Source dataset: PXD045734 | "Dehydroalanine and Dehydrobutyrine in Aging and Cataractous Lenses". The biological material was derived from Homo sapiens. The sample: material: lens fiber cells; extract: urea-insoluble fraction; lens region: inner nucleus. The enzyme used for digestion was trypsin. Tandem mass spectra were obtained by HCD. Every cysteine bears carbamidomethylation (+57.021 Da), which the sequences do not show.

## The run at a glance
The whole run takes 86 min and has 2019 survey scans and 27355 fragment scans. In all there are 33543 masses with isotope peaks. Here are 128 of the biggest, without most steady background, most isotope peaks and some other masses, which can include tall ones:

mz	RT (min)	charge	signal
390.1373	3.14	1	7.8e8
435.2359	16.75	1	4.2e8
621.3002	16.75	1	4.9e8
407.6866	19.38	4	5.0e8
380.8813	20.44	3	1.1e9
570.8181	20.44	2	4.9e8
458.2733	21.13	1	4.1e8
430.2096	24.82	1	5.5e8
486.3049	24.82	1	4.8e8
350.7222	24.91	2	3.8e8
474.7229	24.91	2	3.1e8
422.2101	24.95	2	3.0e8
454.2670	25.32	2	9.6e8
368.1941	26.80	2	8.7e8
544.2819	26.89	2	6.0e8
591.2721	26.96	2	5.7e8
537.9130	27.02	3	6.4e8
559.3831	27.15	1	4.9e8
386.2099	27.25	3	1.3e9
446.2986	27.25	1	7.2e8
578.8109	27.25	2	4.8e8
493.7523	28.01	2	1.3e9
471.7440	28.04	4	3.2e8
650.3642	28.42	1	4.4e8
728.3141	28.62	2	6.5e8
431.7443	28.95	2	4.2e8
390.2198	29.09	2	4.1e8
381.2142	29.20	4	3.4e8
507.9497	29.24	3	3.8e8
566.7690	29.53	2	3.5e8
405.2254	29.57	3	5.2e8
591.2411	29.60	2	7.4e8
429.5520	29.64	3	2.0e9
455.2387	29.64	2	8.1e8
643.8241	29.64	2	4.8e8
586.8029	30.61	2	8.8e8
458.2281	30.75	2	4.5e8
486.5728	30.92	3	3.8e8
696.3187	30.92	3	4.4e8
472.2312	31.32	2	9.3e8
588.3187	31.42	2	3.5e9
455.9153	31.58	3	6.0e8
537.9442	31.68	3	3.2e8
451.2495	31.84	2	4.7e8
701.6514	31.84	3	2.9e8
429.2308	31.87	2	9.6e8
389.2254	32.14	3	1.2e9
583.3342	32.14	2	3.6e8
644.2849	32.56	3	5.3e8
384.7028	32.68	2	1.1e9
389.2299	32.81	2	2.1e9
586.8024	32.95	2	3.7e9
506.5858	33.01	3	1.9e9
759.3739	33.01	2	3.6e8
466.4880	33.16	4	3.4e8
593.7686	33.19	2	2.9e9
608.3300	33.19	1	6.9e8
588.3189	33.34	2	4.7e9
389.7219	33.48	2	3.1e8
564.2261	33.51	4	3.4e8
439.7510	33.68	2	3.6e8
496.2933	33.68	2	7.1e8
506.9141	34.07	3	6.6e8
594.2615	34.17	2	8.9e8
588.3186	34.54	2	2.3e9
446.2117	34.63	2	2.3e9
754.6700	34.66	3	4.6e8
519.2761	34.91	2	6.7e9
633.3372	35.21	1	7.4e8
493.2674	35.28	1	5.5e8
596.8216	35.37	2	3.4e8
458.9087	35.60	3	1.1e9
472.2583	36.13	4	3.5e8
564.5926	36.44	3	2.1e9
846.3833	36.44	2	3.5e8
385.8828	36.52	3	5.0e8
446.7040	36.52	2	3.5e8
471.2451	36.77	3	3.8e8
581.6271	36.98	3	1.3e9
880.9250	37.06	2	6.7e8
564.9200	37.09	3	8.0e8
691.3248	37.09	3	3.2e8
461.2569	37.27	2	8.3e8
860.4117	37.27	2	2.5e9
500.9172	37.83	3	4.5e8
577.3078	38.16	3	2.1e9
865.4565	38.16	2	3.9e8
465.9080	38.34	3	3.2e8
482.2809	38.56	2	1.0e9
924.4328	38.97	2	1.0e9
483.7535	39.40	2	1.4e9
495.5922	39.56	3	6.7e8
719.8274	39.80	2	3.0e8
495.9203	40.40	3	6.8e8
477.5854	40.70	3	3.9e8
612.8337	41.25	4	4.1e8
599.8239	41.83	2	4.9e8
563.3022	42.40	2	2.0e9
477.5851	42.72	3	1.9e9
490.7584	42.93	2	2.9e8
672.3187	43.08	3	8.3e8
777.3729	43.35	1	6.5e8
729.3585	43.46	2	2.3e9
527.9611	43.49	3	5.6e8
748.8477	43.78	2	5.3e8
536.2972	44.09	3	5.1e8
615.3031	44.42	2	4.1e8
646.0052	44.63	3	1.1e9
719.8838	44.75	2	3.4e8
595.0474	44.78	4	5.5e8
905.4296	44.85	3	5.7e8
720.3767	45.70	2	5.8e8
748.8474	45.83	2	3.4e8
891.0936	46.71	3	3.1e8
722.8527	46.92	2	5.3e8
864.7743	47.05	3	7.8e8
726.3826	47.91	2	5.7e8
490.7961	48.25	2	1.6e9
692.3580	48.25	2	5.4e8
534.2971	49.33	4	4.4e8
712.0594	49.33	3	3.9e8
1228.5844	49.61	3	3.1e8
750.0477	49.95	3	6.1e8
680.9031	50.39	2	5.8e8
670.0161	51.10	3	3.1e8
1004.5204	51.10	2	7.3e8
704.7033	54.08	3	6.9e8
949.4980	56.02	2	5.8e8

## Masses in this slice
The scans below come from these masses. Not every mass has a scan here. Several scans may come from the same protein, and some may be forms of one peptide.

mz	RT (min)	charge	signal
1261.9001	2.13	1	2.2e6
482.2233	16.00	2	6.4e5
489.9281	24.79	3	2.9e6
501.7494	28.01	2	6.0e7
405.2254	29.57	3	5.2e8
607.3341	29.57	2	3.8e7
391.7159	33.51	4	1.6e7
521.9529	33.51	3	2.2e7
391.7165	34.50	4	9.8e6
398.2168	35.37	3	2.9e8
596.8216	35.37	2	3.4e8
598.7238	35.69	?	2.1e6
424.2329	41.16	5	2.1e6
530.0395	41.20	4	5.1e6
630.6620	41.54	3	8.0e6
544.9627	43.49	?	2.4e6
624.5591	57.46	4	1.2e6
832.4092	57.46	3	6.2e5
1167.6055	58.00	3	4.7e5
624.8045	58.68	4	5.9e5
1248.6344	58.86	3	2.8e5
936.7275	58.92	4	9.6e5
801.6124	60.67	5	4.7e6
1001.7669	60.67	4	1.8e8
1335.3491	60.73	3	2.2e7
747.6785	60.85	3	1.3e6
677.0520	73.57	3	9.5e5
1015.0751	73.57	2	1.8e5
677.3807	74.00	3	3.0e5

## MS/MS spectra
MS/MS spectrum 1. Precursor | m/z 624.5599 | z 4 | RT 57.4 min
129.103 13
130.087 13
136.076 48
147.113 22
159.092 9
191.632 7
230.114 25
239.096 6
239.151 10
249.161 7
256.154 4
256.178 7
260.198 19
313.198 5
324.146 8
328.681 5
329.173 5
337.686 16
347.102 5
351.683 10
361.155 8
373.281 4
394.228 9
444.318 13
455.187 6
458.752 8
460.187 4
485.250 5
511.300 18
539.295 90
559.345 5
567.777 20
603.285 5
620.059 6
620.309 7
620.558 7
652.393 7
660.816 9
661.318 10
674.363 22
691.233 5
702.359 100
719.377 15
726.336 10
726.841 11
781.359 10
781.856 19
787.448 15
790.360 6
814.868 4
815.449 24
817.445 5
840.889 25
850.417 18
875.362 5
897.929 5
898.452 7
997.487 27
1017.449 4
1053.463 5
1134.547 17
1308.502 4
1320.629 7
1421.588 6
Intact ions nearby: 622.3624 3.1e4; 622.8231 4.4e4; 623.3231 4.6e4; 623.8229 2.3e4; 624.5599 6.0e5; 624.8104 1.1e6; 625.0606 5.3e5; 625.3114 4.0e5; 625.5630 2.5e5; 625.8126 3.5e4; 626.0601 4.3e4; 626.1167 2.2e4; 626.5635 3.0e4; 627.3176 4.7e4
Matched peaks:
y1: 147.11
y2: 260.20
y3: 373.28
y4: 444.32
y5: 559.35
y6: 719.38
y7: 850.42
y8: 997.49
y9: 1134.55
y9²⁺: 567.78
y10: 1320.63
y10²⁺: 660.82
y11²⁺: 726.34
y12²⁺: 790.36
y13²⁺: 840.89
b2: 256.18
b3: 313.20
b5: 539.30
b6: 702.36
b6²⁺: 351.68
b7: 815.45
b8²⁺: 458.75
y1-H2O: 129.10
y1-NH3: 130.09
y12-H2O²⁺: 781.36
y12-NH3²⁺: 781.86
b2-NH3: 239.15
b16-H2O²⁺: 1017.45
b17-NH3²⁺: 1053.46
a5: 511.30
a6: 674.36
a7: 787.45
parent-H2O⁴⁺: 620.06
TQ internal: 230.11
WH internal: 324.15
CDA internal: 347.10
TQM internal: 361.16
MWH internal: 455.19
CDAL internal: 460.19
immonium Y: 136.08
immonium W: 159.09
parent-H2O⁴⁺ 13C: 620.31
parent-H2O⁴⁺ 13C2: 620.56
y10²⁺ 13C: 661.32
y11²⁺ 13C: 726.84
Top candidate: VRGPEYLTQMWHFMCDALIK - 99%

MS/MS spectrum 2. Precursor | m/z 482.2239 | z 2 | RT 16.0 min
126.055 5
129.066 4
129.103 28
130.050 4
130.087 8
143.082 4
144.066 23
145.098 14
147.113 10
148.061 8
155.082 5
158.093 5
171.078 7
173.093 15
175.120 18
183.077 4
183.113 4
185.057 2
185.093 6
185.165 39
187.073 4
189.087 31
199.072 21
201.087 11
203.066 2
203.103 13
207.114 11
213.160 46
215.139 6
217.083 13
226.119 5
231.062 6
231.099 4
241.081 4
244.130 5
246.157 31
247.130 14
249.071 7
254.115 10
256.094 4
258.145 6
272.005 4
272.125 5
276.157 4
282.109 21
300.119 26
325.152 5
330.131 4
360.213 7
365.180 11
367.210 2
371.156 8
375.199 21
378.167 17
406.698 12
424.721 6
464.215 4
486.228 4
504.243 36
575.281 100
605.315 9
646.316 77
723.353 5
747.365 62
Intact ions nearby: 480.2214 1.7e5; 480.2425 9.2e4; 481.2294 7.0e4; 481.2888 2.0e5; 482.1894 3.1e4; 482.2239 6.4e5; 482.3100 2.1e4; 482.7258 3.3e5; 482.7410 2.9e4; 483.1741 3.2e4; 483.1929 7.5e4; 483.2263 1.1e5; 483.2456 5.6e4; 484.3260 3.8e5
Matched peaks:
y1: 175.12
y2: 246.16
y3: 375.20
y4: 504.24
y5: 575.28
y6: 646.32
y7: 747.37
b2: 217.08
y1-NH3: 158.09
y4-H2O: 486.23
y7-H2O²⁺: 365.18
b2-H2O: 199.07
b3-H2O: 300.12
b4-H2O: 371.16
a2: 189.09
AA internal: 143.08
TA-CO internal: 145.10
TA-H2O internal: 155.08
TA internal: 173.09
AE-H2O internal: 183.08
TT-H2O internal: 185.09
AE internal: 201.09
TT internal: 203.10
TAA-H2O internal: 226.12
TAA internal: 244.13
AAE-H2O internal: 254.12
AAE internal: 272.13
AEE internal: 330.13
Top candidate: N(+0.98)TTAAEEAR - 99%

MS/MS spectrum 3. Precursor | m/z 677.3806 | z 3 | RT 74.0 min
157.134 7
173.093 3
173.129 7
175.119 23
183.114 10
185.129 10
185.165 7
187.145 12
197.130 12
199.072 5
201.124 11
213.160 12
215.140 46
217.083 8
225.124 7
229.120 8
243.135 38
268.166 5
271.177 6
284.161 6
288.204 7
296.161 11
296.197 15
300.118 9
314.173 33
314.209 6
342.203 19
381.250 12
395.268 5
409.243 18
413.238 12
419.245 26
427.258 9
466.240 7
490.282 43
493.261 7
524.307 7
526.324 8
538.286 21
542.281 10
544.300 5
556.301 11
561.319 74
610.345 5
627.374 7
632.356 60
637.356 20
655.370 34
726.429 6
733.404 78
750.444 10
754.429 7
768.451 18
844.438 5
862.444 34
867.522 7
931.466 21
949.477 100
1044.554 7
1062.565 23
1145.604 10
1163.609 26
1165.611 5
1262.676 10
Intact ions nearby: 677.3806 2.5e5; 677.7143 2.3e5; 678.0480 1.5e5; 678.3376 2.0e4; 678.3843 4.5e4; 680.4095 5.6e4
Matched peaks:
y1: 175.12
y2: 288.20
y3: 419.25
y4: 490.28
y5: 561.32
y6: 632.36
y7: 733.40
y8: 862.44
y9: 949.48
y10: 1062.57
y11: 1163.61
y12: 1262.68
b2: 243.14
b3: 314.17
b4: 427.26
b5: 556.30
b6: 655.37
b7: 768.45
b8: 867.52
y2-NH3: 271.18
y8-H2O: 844.44
y9-H2O: 931.47
y9-H2O²⁺: 466.24
y10-H2O: 1044.55
y11-H2O: 1145.60
b2-H2O: 225.12
b3-H2O: 296.16
b4-H2O: 409.24
b5-H2O: 538.29
b6-H2O: 637.36
b7-H2O: 750.44
a2: 215.14
a6: 627.37
LA-CO internal: 157.13
TA internal: 173.09
VT-CO internal: 173.13
VT-H2O internal: 183.11
LA internal: 185.13
VI-CO internal: 185.17
SE-H2O internal: 199.07
VT internal: 201.12
VI internal: 213.16
SE internal: 217.08
EV internal: 229.12
IVT-H2O internal: 296.20
IVT internal: 314.21
LEV internal: 342.20
ALEV internal: 413.24
Top candidate: Q(+0.98)LALEVIVTLSETAAAMLR - 99%

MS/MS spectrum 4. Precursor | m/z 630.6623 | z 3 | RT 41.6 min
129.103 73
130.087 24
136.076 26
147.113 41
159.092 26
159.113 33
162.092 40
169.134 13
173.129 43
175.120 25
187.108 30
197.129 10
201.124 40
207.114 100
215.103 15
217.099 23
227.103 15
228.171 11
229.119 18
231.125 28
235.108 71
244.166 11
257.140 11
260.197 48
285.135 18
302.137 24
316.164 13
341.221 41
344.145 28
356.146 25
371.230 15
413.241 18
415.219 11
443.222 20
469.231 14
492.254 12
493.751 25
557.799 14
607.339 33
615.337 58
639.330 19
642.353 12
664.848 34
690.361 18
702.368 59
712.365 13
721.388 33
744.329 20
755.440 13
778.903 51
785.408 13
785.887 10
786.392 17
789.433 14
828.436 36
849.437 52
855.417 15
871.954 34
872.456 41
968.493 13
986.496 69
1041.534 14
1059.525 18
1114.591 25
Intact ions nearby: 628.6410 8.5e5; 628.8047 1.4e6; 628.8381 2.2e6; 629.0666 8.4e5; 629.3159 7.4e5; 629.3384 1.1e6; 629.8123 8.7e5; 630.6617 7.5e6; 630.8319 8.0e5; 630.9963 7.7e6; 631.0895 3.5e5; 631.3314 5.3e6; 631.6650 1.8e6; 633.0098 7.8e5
Matched peaks:
y1: 147.11
y2: 260.20
y5: 615.34
y6: 702.37
y7: 849.44
y8: 986.50
y8²⁺: 493.75
y9: 1114.59
y9²⁺: 557.80
y10²⁺: 607.34
y11²⁺: 664.85
y12²⁺: 721.39
y13²⁺: 778.90
y14²⁺: 828.44
y15²⁺: 871.95
b2: 235.11
b9: 1041.53
y1-H2O: 129.10
y1-NH3: 130.09
y3-H2O: 371.23
y8-H2O: 968.49
b2-H2O: 217.10
b3-H2O: 316.16
a2: 207.11
SV-CO internal: 159.11
SV internal: 187.11
N(+0.98)L-CO internal: 201.12
VN(+0.98) internal: 215.10
PE internal: 227.10
VK internal: 228.17
N(+0.98)L internal: 229.12
HF-CO internal: 257.14
HF internal: 285.14
SVN(+0.98) internal: 302.14
N(+0.98)LD internal: 344.15
PEE internal: 356.15
SVN(+0.98)L internal: 415.22
PEEL internal: 469.23
y15²⁺ 13C: 872.46
Top candidate: FSVN(+0.98)LDVKHFSPEELK - 99%

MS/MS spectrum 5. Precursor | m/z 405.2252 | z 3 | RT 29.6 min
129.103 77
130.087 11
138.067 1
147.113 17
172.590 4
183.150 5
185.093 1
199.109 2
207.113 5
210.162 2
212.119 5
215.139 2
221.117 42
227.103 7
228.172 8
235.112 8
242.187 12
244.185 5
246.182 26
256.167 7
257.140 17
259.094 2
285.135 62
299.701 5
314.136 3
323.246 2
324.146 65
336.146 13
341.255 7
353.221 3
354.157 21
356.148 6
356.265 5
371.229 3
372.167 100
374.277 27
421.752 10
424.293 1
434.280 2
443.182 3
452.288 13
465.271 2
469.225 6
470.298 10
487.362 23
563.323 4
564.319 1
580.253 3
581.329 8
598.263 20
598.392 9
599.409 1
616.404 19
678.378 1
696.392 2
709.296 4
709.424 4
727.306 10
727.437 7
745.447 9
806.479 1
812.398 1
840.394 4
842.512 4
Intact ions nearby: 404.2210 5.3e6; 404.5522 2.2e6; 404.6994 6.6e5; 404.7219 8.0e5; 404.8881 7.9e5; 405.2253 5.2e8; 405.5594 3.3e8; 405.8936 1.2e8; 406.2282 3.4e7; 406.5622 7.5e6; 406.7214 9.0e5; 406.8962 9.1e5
Matched peaks:
y1: 147.11
y2: 246.18
y3: 374.28
y4: 487.36
y4²⁺: 244.19
y5: 616.40
y6: 745.45
y7²⁺: 421.75
y8²⁺: 465.27
b2: 285.14
b3: 372.17
b4: 469.23
b4²⁺: 235.11
b5: 598.26
b6: 727.31
b7: 840.39
y1-H2O: 129.10
y1-NH3: 130.09
y2-H2O: 228.17
y3-H2O: 356.27
y5-H2O: 598.39
y5-H2O²⁺: 299.70
y6-H2O: 727.44
b3-H2O: 354.16
b5-H2O: 580.25
b6-H2O: 709.30
a2: 257.14
a7: 812.40
SP internal: 185.09
PE-CO internal: 199.11
PE internal: 227.10
LK internal: 242.19
EE internal: 259.09
SPE internal: 314.14
LKV internal: 341.26
ELK-H2O internal: 353.22
PEE internal: 356.15
ELK internal: 371.23
ELKV internal: 470.30
PEELKV internal: 696.39
Top candidate: HFSPEELKVK - 99%

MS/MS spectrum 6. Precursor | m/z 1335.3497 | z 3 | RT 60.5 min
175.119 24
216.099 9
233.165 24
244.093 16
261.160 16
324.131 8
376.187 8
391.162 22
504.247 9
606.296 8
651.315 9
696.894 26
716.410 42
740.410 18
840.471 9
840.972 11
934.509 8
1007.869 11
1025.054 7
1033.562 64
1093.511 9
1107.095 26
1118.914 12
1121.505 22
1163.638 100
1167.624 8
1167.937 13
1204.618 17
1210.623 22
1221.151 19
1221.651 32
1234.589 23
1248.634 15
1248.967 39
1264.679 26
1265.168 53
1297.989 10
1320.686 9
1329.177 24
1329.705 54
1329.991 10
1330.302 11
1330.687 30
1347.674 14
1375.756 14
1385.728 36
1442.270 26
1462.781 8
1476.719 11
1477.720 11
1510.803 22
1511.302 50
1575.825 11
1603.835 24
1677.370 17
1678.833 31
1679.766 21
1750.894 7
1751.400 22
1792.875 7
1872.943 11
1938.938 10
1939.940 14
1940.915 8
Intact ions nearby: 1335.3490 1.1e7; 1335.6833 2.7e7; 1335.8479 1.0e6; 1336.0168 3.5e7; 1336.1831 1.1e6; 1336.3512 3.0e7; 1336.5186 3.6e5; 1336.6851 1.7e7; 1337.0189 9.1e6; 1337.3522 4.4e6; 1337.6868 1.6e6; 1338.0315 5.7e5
Matched peaks:
y1: 175.12
y6: 716.41
y11²⁺: 696.89
y12²⁺: 740.41
y14²⁺: 840.47
y16²⁺: 934.51
y18²⁺: 1033.56
y19²⁺: 1107.10
y20²⁺: 1163.64
y21²⁺: 1221.15
y23²⁺: 1329.18
y24²⁺: 1385.73
y25²⁺: 1442.27
y26²⁺: 1510.80
y28²⁺: 1603.84
y29²⁺: 1677.37
y30²⁺: 1750.89
y32³⁺: 1248.63
b2: 261.16
b3: 376.19
b4: 504.25
b5: 651.32
b9: 1121.51
b10: 1234.59
b11: 1347.67
b12: 1476.72
b16: 1938.94
y11-NH3: 1375.76
y12-NH3: 1462.78
y18-NH3²⁺: 1025.05
a2: 233.17
a9: 1093.51
DQ-CO internal: 216.10
DQ internal: 244.09
GEH internal: 324.13
FDQ internal: 391.16
y14²⁺ 13C: 840.97
y21²⁺ 13C: 1221.65
y32³⁺ 13C: 1248.97
b12 13C: 1477.72
y26²⁺ 13C: 1511.30
y30²⁺ 13C: 1751.40
b16 13C: 1939.94
Top candidate: LFDQFFGEHLLESDLFPTSTSLSPFYLRPPSFLR - 99%

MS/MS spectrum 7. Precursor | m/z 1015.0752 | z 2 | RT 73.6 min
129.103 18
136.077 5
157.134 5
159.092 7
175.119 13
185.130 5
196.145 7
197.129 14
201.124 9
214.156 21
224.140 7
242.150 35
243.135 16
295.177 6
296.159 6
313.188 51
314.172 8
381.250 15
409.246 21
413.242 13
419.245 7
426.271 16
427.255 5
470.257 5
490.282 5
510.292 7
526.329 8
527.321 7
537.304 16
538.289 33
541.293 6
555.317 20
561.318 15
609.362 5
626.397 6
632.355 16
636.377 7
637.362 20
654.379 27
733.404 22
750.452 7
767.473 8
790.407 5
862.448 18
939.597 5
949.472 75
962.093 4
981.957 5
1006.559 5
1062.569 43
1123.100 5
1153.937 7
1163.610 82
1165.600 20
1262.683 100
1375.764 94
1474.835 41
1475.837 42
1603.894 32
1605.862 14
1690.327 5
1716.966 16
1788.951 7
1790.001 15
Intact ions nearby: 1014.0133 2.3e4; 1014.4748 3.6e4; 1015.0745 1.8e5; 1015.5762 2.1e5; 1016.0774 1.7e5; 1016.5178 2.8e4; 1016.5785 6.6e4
Compared with scan 3, the neutral mass is about 0.98 Da lighter. Recurring here: scan 3's y5, y6, y7, y8, y9, y10, y11 and y12. Moved by the same mass: scan 3's b2 to 242.15, b3 to 313.19, b4 to 426.27, b5 to 555.32, b6 to 654.38.
Matched peaks:
y1: 175.12
y3: 419.25
y4: 490.28
y5: 561.32
y6: 632.36
y7: 733.40
y8: 862.45
y9: 949.47
y10: 1062.57
y11: 1163.61
y12: 1262.68
y13: 1375.76
y14: 1474.84
y15: 1603.89
y16: 1716.97
b2: 242.15
b3: 313.19
b4: 426.27
b5: 555.32
b6: 654.38
b7: 767.47
b2-H2O: 224.14
b3-H2O: 295.18
b3-NH3: 296.16
b4-NH3: 409.25
b5-H2O: 537.30
b5-NH3: 538.29
b6-H2O: 636.38
b6-NH3: 637.36
b7-NH3: 750.45
a2: 214.16
a5: 527.32
parent-NH3²⁺: 1006.56
LA-CO internal: 157.13
LA internal: 185.13
VT internal: 201.12
LE internal: 243.14
ALE internal: 314.17
ALEV internal: 413.24
LALE internal: 427.26
y14 13C: 1475.84
Top candidate: QLALEVIVTLSETAAAMLR - 99%

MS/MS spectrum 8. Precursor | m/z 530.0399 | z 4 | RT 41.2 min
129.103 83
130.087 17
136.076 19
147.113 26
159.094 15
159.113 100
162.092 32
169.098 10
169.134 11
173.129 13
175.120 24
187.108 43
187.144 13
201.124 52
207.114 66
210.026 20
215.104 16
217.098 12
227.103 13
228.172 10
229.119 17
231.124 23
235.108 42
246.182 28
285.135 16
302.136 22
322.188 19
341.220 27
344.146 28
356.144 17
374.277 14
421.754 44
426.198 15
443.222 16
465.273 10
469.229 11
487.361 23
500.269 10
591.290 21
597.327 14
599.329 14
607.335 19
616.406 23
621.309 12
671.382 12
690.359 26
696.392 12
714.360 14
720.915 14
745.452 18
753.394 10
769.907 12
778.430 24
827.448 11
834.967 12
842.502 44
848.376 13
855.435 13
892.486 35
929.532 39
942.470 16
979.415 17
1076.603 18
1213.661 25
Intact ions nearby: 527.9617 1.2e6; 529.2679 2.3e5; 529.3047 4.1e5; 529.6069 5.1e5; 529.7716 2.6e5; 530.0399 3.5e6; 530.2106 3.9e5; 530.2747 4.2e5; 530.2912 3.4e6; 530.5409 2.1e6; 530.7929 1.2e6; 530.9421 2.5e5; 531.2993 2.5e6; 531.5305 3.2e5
Compared with scan 4, this peptide measures about 227.17 Da heavier. The peaks in common include scan 4's b2 and y1. Shifted by that mass: scan 4's y2 to 487.36 (y4 here), y5 to 842.50 (y7 here), y6 to 929.53 (y8 here), y7 to 1076.60 (y9 here), y8 to 1213.66 (y10 here).
Matched peaks:
y1: 147.11
y2: 246.18
y3: 374.28
y4: 487.36
y5: 616.41
y6: 745.45
y7: 842.50
y7²⁺: 421.75
y8: 929.53
y8²⁺: 465.27
y9: 1076.60
y10: 1213.66
y10²⁺: 607.34
y11²⁺: 671.38
y12²⁺: 720.92
y13²⁺: 778.43
y14²⁺: 834.97
y15²⁺: 892.49
b2: 235.11
y1-H2O: 129.10
y1-NH3: 130.09
y2-H2O: 228.17
b2-H2O: 217.10
a2: 207.11
SVN(+0.98) internal: 302.14
N(+0.98)LD internal: 344.15
PEE internal: 356.14
PEEL internal: 469.23
PEELK internal: 597.33
PEELKV internal: 696.39
Top candidate: FSVN(+0.98)LDVKHFSPEELKVK - 98%

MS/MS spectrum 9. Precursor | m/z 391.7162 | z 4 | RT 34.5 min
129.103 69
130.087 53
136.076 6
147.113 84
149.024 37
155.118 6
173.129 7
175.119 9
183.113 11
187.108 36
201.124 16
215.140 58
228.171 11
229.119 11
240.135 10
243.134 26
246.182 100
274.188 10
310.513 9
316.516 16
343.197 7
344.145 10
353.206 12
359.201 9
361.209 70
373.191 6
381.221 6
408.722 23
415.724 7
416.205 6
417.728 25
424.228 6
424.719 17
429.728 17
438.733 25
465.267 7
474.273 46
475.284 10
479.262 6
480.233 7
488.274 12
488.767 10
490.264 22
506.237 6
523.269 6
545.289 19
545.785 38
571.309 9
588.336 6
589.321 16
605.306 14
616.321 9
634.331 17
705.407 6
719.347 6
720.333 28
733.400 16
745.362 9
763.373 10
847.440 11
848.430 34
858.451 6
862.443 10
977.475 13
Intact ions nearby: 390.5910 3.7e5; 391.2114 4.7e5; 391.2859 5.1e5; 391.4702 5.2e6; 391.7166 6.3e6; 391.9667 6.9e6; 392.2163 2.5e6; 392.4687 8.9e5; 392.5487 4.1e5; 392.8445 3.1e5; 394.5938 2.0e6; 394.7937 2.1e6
Matched peaks:
y1: 147.11
y2: 246.18
y3: 361.21
y5: 589.32
b2: 243.13
b7²⁺: 438.73
b9²⁺: 545.79
y1-H2O: 129.10
y1-NH3: 130.09
y2-H2O: 228.17
y3-H2O: 343.20
y5-H2O: 571.31
b7-H2O: 858.45
b7-H2O²⁺: 429.73
b8-H2O²⁺: 479.26
a2: 215.14
SV internal: 187.11
N(+0.98)L-CO internal: 201.12
N(+0.98)L internal: 229.12
N(+0.98)LD internal: 344.15
DRFS internal: 506.24
Top candidate: LEKDRFSVN(+0.98)LDVK - 90%

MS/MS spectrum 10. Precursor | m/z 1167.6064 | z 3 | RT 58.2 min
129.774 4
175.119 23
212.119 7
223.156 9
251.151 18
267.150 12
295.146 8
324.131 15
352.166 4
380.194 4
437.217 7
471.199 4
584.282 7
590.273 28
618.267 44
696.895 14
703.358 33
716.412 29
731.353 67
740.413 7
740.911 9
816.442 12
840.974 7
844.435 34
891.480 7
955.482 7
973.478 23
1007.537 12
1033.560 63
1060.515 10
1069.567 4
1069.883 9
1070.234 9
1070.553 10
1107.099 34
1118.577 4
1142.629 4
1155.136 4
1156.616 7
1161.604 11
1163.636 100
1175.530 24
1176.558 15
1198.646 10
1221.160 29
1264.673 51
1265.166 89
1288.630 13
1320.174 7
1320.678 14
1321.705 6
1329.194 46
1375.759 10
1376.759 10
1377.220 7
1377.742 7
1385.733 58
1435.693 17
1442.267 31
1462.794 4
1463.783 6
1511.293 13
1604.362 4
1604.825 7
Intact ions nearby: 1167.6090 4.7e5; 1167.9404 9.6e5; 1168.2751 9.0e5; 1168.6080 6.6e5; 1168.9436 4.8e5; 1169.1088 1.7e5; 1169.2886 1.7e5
Against scan 6, this peptide measures about 503.23 Da lighter. Shared peaks include scan 6's y12²⁺, y18²⁺, y19²⁺, y20²⁺, y21²⁺, y23²⁺, y24²⁺ and y25²⁺. Moved by the same mass: that scan's b9 to 618.27 (b5 here), b10 to 731.35 (b6 here), b11 to 844.44 (b7 here), b12 to 973.48 (b8 here), b16 to 1435.69 (b12 here).
Matched peaks:
y1: 175.12
y6: 716.41
y11²⁺: 696.90
y12²⁺: 740.41
y18²⁺: 1033.56
y19²⁺: 1107.10
y20²⁺: 1163.64
y21²⁺: 1221.16
y22²⁺: 1264.67
y23²⁺: 1329.19
y24²⁺: 1385.73
y25²⁺: 1442.27
y29³⁺: 1118.58
b2: 295.15
b3: 352.17
b5: 618.27
b6: 731.35
b7: 844.44
b8: 973.48
b9: 1060.52
b10: 1175.53
b11: 1288.63
b12: 1435.69
y11-NH3: 1375.76
y12-NH3: 1462.79
y20-NH3²⁺: 1155.14
y23-H2O²⁺: 1320.17
y23-NH3²⁺: 1320.68
y24-NH3²⁺: 1377.22
b8-H2O: 955.48
a2: 267.15
a5: 590.27
a6: 703.36
a7: 816.44
parent-H2O³⁺: 1161.60
HL-CO internal: 223.16
HL internal: 251.15
GEH internal: 324.13
EHL internal: 380.19
GEHL internal: 437.22
FGEH internal: 471.20
y12²⁺ 13C: 740.91
y22²⁺ 13C: 1265.17
y11-NH3 13C: 1376.76
Top candidate: FFGEHLLESDLFPTSTSLSPFYLRPPSFLR - 90%

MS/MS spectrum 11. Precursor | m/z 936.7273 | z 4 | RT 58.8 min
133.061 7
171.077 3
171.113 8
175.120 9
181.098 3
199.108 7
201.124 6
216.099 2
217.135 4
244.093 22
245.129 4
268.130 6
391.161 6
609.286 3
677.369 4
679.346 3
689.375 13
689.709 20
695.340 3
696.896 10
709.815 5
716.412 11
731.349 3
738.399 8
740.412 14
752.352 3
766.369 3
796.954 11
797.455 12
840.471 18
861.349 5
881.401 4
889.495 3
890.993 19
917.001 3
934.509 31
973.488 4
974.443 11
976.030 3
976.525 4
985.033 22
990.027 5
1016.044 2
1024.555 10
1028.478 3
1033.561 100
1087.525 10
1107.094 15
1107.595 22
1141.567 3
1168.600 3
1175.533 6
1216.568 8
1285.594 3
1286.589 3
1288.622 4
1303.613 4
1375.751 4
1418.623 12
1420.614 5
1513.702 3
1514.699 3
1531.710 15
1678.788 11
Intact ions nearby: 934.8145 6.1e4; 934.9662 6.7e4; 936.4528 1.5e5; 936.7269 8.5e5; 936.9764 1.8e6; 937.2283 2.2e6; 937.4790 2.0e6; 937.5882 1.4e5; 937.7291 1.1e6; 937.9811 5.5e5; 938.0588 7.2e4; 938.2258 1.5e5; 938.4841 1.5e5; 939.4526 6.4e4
Compared with scan 10, this peptide measures about 243.08 Da heavier. Recurring here: scan 10's y1, y6, y11²⁺, y12²⁺, y18²⁺ and y19²⁺. Moved by the same mass: that scan's b5 to 861.35 (b7 here), b6 to 974.44 (b8 here), b7 to 1087.53 (b9 here), b8 to 1216.57 (b10 here), b10 to 1418.62 (b12 here).
Matched peaks:
y1: 175.12
y6: 716.41
y11²⁺: 696.90
y12²⁺: 740.41
y13²⁺: 796.95
y14²⁺: 840.47
y15²⁺: 890.99
y16²⁺: 934.51
y17²⁺: 985.03
y18²⁺: 1033.56
y18³⁺: 689.38
y19²⁺: 1107.09
y19³⁺: 738.40
b2: 244.09
b3: 391.16
b7: 861.35
b8: 974.44
b9: 1087.53
b10: 1216.57
b12: 1418.62
b12²⁺: 709.82
b13: 1531.71
b14: 1678.79
y11-NH3: 1375.75
y17-H2O²⁺: 976.03
y17-NH3²⁺: 976.53
y18-H2O²⁺: 1024.56
b11-H2O: 1285.59
b13-H2O: 1513.70
a2: 216.10
PT-CO internal: 171.11
PT-H2O internal: 181.10
PT internal: 199.11
SL internal: 201.12
FP-CO internal: 217.14
FP internal: 245.13
y18³⁺ 13C: 689.71
y13²⁺ 13C: 797.46
y19²⁺ 13C: 1107.60
b11-H2O 13C: 1286.59
b13-H2O 13C: 1514.70
Top candidate: DQFFGEHLLESDLFPTSTSLSPFYLRPPSFLR - 99%

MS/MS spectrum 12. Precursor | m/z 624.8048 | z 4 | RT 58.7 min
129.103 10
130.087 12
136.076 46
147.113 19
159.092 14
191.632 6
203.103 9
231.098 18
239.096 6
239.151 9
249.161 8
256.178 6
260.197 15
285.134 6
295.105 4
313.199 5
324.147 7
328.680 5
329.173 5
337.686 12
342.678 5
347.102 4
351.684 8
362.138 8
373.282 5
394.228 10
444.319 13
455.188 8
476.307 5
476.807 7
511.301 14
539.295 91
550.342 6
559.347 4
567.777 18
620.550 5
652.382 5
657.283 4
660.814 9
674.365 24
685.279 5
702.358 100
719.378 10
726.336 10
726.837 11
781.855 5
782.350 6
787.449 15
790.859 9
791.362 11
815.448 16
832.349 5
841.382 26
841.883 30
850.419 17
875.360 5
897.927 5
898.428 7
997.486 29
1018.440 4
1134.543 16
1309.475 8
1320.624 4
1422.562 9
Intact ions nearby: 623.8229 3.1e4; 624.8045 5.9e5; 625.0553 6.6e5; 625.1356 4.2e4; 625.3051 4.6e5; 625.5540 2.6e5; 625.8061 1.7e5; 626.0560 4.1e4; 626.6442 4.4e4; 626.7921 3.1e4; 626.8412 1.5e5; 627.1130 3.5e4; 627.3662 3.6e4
Relative to scan 1, the neutral mass is about 0.98 Da heavier. Recurring here: that scan's y6, y7, y8, y9, y9²⁺, y10, y10²⁺ and y11²⁺. Shifted by that mass, divided by the ion's charge: that scan's y12²⁺ to 790.86, y13²⁺ to 841.38.
Matched peaks:
y1: 147.11
y2: 260.20
y3: 373.28
y4: 444.32
y5: 559.35
y6: 719.38
y7: 850.42
y8: 997.49
y9: 1134.54
y9²⁺: 567.78
y10: 1320.62
y10²⁺: 660.81
y11²⁺: 726.34
y12²⁺: 790.86
y13²⁺: 841.38
y14²⁺: 897.93
b2: 256.18
b3: 313.20
b5: 539.30
b6: 702.36
b6²⁺: 351.68
b7: 815.45
y1-H2O: 129.10
y1-NH3: 130.09
y12-H2O²⁺: 781.86
y12-NH3²⁺: 782.35
b2-NH3: 239.15
b6-H2O²⁺: 342.68
b16-NH3²⁺: 1018.44
a5: 511.30
a6: 674.37
a7: 787.45
parent-NH3⁴⁺: 620.55
TQ(+0.98)-CO internal: 203.10
TQ(+0.98) internal: 231.10
HF internal: 285.13
WH internal: 324.15
CDA internal: 347.10
TQ(+0.98)M internal: 362.14
MWH internal: 455.19
immonium Y: 136.08
immonium W: 159.09
y11²⁺ 13C: 726.84
y12²⁺ 13C: 791.36
y13²⁺ 13C: 841.88
y14²⁺ 13C: 898.43
Top candidate: VRGPEYLTQ(+0.98)MWHFMCDALIK - 98%

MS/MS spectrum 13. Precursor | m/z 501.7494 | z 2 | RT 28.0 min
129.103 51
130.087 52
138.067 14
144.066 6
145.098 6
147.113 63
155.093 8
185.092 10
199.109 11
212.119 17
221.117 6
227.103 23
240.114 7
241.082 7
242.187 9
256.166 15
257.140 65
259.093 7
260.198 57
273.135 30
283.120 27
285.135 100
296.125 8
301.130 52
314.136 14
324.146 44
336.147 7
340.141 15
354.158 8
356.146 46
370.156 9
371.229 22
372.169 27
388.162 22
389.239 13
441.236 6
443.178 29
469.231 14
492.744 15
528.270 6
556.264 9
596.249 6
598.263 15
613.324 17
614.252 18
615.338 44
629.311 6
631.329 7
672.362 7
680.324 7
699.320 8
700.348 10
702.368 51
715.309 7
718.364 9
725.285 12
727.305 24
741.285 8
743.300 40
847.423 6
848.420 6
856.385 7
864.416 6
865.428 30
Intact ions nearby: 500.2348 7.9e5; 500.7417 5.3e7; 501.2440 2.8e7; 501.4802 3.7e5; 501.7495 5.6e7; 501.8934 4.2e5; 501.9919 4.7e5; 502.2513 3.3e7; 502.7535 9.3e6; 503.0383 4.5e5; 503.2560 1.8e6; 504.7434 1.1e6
Compared with scan 5, this peptide measures about 211.17 Da lighter. Recurring here: that scan's b2, b3 and y1.
Matched peaks:
y1: 147.11
y2: 260.20
y3: 389.24
y5: 631.33
y6: 718.36
y7: 865.43
b2: 285.14
b3: 372.17
b6: 743.30
b7: 856.39
y1-H2O: 129.10
y1-NH3: 130.09
y2-H2O: 242.19
y3-H2O: 371.23
y5-H2O: 613.32
y6-H2O: 700.35
y7-H2O: 847.42
b3-H2O: 354.16
b5-H2O: 596.25
b6-H2O: 725.29
a2: 257.14
a6: 715.31
parent-H2O²⁺: 492.74
EE-H2O internal: 241.08
EE internal: 259.09
y7-H2O 13C: 848.42
Top candidate: HFSP(+15.99)EELK - 70%

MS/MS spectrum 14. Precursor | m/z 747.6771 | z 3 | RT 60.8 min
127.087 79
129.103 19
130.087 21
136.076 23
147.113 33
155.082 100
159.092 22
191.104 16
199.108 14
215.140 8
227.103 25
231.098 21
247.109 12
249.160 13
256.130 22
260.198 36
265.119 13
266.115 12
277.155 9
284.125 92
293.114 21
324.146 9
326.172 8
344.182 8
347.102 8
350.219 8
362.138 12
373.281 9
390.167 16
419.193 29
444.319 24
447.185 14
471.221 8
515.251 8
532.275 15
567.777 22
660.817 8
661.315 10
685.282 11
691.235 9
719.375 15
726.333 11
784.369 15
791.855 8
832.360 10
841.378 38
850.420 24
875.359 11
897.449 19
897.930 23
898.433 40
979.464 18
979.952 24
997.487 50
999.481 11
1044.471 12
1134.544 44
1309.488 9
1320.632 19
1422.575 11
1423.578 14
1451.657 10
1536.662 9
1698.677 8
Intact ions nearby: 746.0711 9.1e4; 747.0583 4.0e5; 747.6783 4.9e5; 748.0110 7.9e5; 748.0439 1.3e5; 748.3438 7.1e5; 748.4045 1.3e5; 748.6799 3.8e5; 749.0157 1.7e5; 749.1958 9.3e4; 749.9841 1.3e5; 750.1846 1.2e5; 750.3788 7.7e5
Against scan 12, the neutral mass is about 255.18 Da lighter. The peaks in common include scan 12's y8, y9, y9²⁺, y10, y10²⁺, y11²⁺, y13²⁺ and y14²⁺. Moved by the same mass: scan 12's b6 to 447.19 (b4 here).
Matched peaks:
y1: 147.11
y2: 260.20
y3: 373.28
y4: 444.32
y6: 719.38
y7: 850.42
y8: 997.49
y9: 1134.54
y9²⁺: 567.78
y10: 1320.63
y10²⁺: 660.82
y11: 1451.66
y11²⁺: 726.33
y13²⁺: 841.38
y14²⁺: 897.93
y15²⁺: 979.46
b2: 155.08
b3: 284.13
b4: 447.19
b6: 661.32
y1-H2O: 129.10
y1-NH3: 130.09
b3-H2O: 266.12
a2: 127.09
a3: 256.13
a4: 419.19
PE-CO internal: 199.11
LT internal: 215.14
PE internal: 227.10
TQ(+0.98) internal: 231.10
YL-CO internal: 249.16
EY-CO internal: 265.12
YL internal: 277.16
EY internal: 293.11
WH internal: 324.15
LTQ(+0.98)-H2O internal: 326.17
LTQ(+0.98) internal: 344.18
CDA internal: 347.10
TQ(+0.98)M internal: 362.14
PEY internal: 390.17
immonium Y: 136.08
immonium W: 159.09
y14²⁺ 13C: 898.43
Top candidate: GPEYLTQ(+0.98)MWHFMCDALIK - 98%

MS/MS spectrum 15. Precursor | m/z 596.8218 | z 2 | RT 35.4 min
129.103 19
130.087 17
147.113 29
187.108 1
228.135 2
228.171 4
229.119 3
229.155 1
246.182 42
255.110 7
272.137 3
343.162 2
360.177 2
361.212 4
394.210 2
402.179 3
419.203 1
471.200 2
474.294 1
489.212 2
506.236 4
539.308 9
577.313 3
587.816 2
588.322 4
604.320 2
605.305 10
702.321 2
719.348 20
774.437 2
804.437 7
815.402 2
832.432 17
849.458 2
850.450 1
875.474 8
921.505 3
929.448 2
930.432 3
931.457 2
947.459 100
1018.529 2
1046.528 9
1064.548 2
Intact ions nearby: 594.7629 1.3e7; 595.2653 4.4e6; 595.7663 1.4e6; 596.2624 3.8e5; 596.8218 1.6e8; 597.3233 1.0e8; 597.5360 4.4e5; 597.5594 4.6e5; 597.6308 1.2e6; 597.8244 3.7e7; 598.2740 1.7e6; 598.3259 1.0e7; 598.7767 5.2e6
Compared with scan 9, this peptide measures about 371.21 Da lighter. The peaks in common include that scan's y1, y2 and y3. Moved by the same mass, divided by the ion's charge: that scan's b9²⁺ to 360.18 (b6²⁺ here).
Matched peaks:
y1: 147.11
y2: 246.18
y3: 361.21
y4: 474.29
y7: 774.44
y8: 921.51
y9²⁺: 539.31
b2: 272.14
b3: 419.20
b4: 506.24
b5: 605.31
b6: 719.35
b6²⁺: 360.18
b7: 832.43
b8: 947.46
b9: 1046.53
y1-H2O: 129.10
y1-NH3: 130.09
y2-H2O: 228.17
y2-NH3: 229.16
b2-NH3: 255.11
b3-NH3: 402.18
b4-NH3: 489.21
b6-NH3: 702.32
b7-NH3: 815.40
b8-H2O: 929.45
b8-NH3: 930.43
a5: 577.31
a7: 804.44
a9: 1018.53
parent-H2O²⁺: 587.82
SV internal: 187.11
NL internal: 228.14
LD internal: 229.12
NLD internal: 343.16
Top candidate: DRFSVNLDVK - 99%

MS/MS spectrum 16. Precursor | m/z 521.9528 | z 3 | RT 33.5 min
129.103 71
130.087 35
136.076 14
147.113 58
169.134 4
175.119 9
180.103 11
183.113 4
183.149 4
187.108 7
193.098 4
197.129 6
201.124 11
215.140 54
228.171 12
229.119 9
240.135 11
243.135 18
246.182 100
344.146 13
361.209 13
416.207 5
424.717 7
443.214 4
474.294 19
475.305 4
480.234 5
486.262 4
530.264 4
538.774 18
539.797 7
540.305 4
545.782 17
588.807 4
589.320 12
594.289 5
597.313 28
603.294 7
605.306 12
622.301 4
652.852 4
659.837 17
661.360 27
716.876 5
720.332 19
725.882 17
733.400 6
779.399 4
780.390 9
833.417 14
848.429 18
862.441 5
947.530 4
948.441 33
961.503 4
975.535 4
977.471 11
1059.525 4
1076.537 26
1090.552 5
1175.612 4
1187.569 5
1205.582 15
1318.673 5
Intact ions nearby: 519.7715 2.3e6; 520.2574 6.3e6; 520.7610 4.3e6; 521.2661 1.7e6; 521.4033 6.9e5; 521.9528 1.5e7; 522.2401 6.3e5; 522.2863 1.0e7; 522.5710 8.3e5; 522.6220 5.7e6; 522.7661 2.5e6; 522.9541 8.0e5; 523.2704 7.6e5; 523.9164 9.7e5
The same neutral mass as scan 9, at another charge. The peaks in common include that scan's b2, b9²⁺, y1, y2, y3 and y5.
Matched peaks:
y1: 147.11
y2: 246.18
y3: 361.21
y4: 474.29
y5: 589.32
y9²⁺: 539.80
y10²⁺: 597.31
y11²⁺: 661.36
y12²⁺: 725.88
b2: 243.14
b4: 486.26
b8: 975.54
b9: 1090.55
b9²⁺: 545.78
b11: 1318.67
b11²⁺: 659.84
y1-H2O: 129.10
y1-NH3: 130.09
y2-H2O: 228.17
y10-H2O: 1175.61
y11-NH3²⁺: 652.85
y12-H2O²⁺: 716.88
a2: 215.14
a8: 947.53
SV internal: 187.11
N(+0.98)L-CO internal: 201.12
N(+0.98)L internal: 229.12
N(+0.98)LD internal: 344.15
VN(+0.98)LD internal: 443.21
Top candidate: LEKDRFSVN(+0.98)LDVK - 99%

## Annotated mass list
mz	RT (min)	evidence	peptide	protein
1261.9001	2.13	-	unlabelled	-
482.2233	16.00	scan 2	N(+0.98)TTAAEEAR	IPO5
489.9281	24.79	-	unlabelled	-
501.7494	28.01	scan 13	HFSP(+15.99)EELK (uncertain)	CRYAB, if the peptide is right
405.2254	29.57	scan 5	HFSPEELKVK	CRYAB
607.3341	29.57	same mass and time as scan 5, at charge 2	HFSPEELKVK	CRYAB
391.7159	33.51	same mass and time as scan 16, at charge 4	LEKDRFSVN(+0.98)LDVK	CRYAB
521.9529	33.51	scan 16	LEKDRFSVN(+0.98)LDVK	CRYAB
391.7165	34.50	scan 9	LEKDRFSVN(+0.98)LDVK	CRYAB
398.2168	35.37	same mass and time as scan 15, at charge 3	DRFSVNLDVK	CRYAB
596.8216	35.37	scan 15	DRFSVNLDVK	CRYAB
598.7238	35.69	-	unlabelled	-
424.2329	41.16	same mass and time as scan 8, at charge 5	FSVN(+0.98)LDVKHFSPEELKVK	CRYAB
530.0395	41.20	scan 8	FSVN(+0.98)LDVKHFSPEELKVK	CRYAB
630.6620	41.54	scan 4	FSVN(+0.98)LDVKHFSPEELK	CRYAB
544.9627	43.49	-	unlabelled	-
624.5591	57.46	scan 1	VRGPEYLTQMWHFMCDALIK	IPO5
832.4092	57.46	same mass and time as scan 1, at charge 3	VRGPEYLTQMWHFMCDALIK	IPO5
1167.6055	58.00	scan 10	FFGEHLLESDLFPTSTSLSPFYLRPPSFLR	CRYAB
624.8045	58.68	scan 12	VRGPEYLTQ(+0.98)MWHFMCDALIK	IPO5
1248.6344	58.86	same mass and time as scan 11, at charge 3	DQFFGEHLLESDLFPTSTSLSPFYLRPPSFLR	CRYAB
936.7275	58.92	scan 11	DQFFGEHLLESDLFPTSTSLSPFYLRPPSFLR	CRYAB
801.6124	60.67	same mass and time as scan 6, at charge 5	LFDQFFGEHLLESDLFPTSTSLSPFYLRPPSFLR	CRYAB
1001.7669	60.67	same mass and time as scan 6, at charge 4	LFDQFFGEHLLESDLFPTSTSLSPFYLRPPSFLR	CRYAB
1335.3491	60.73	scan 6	LFDQFFGEHLLESDLFPTSTSLSPFYLRPPSFLR	CRYAB
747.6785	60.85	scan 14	GPEYLTQ(+0.98)MWHFMCDALIK	IPO5
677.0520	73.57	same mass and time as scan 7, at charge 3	QLALEVIVTLSETAAAMLR	IPO5
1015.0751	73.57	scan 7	QLALEVIVTLSETAAAMLR	IPO5
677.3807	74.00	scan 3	Q(+0.98)LALEVIVTLSETAAAMLR	IPO5

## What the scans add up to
- Scans 1, 2, 3, 7, 12 and 14: 4 peptides of Importin-5 (IPO5, O00410). These scans cover residues 51-59, 277-295 and 736-755 of its 1097 residues.
- Scans 4, 5, 6, 8, 9, 10, 11, 15 and 16: 8 peptides of Alpha-crystallin B chain (CRYAB, P02511). These scans cover residues 23-56 and 70-92 of its 175 residues. Scan 13 may belong here too.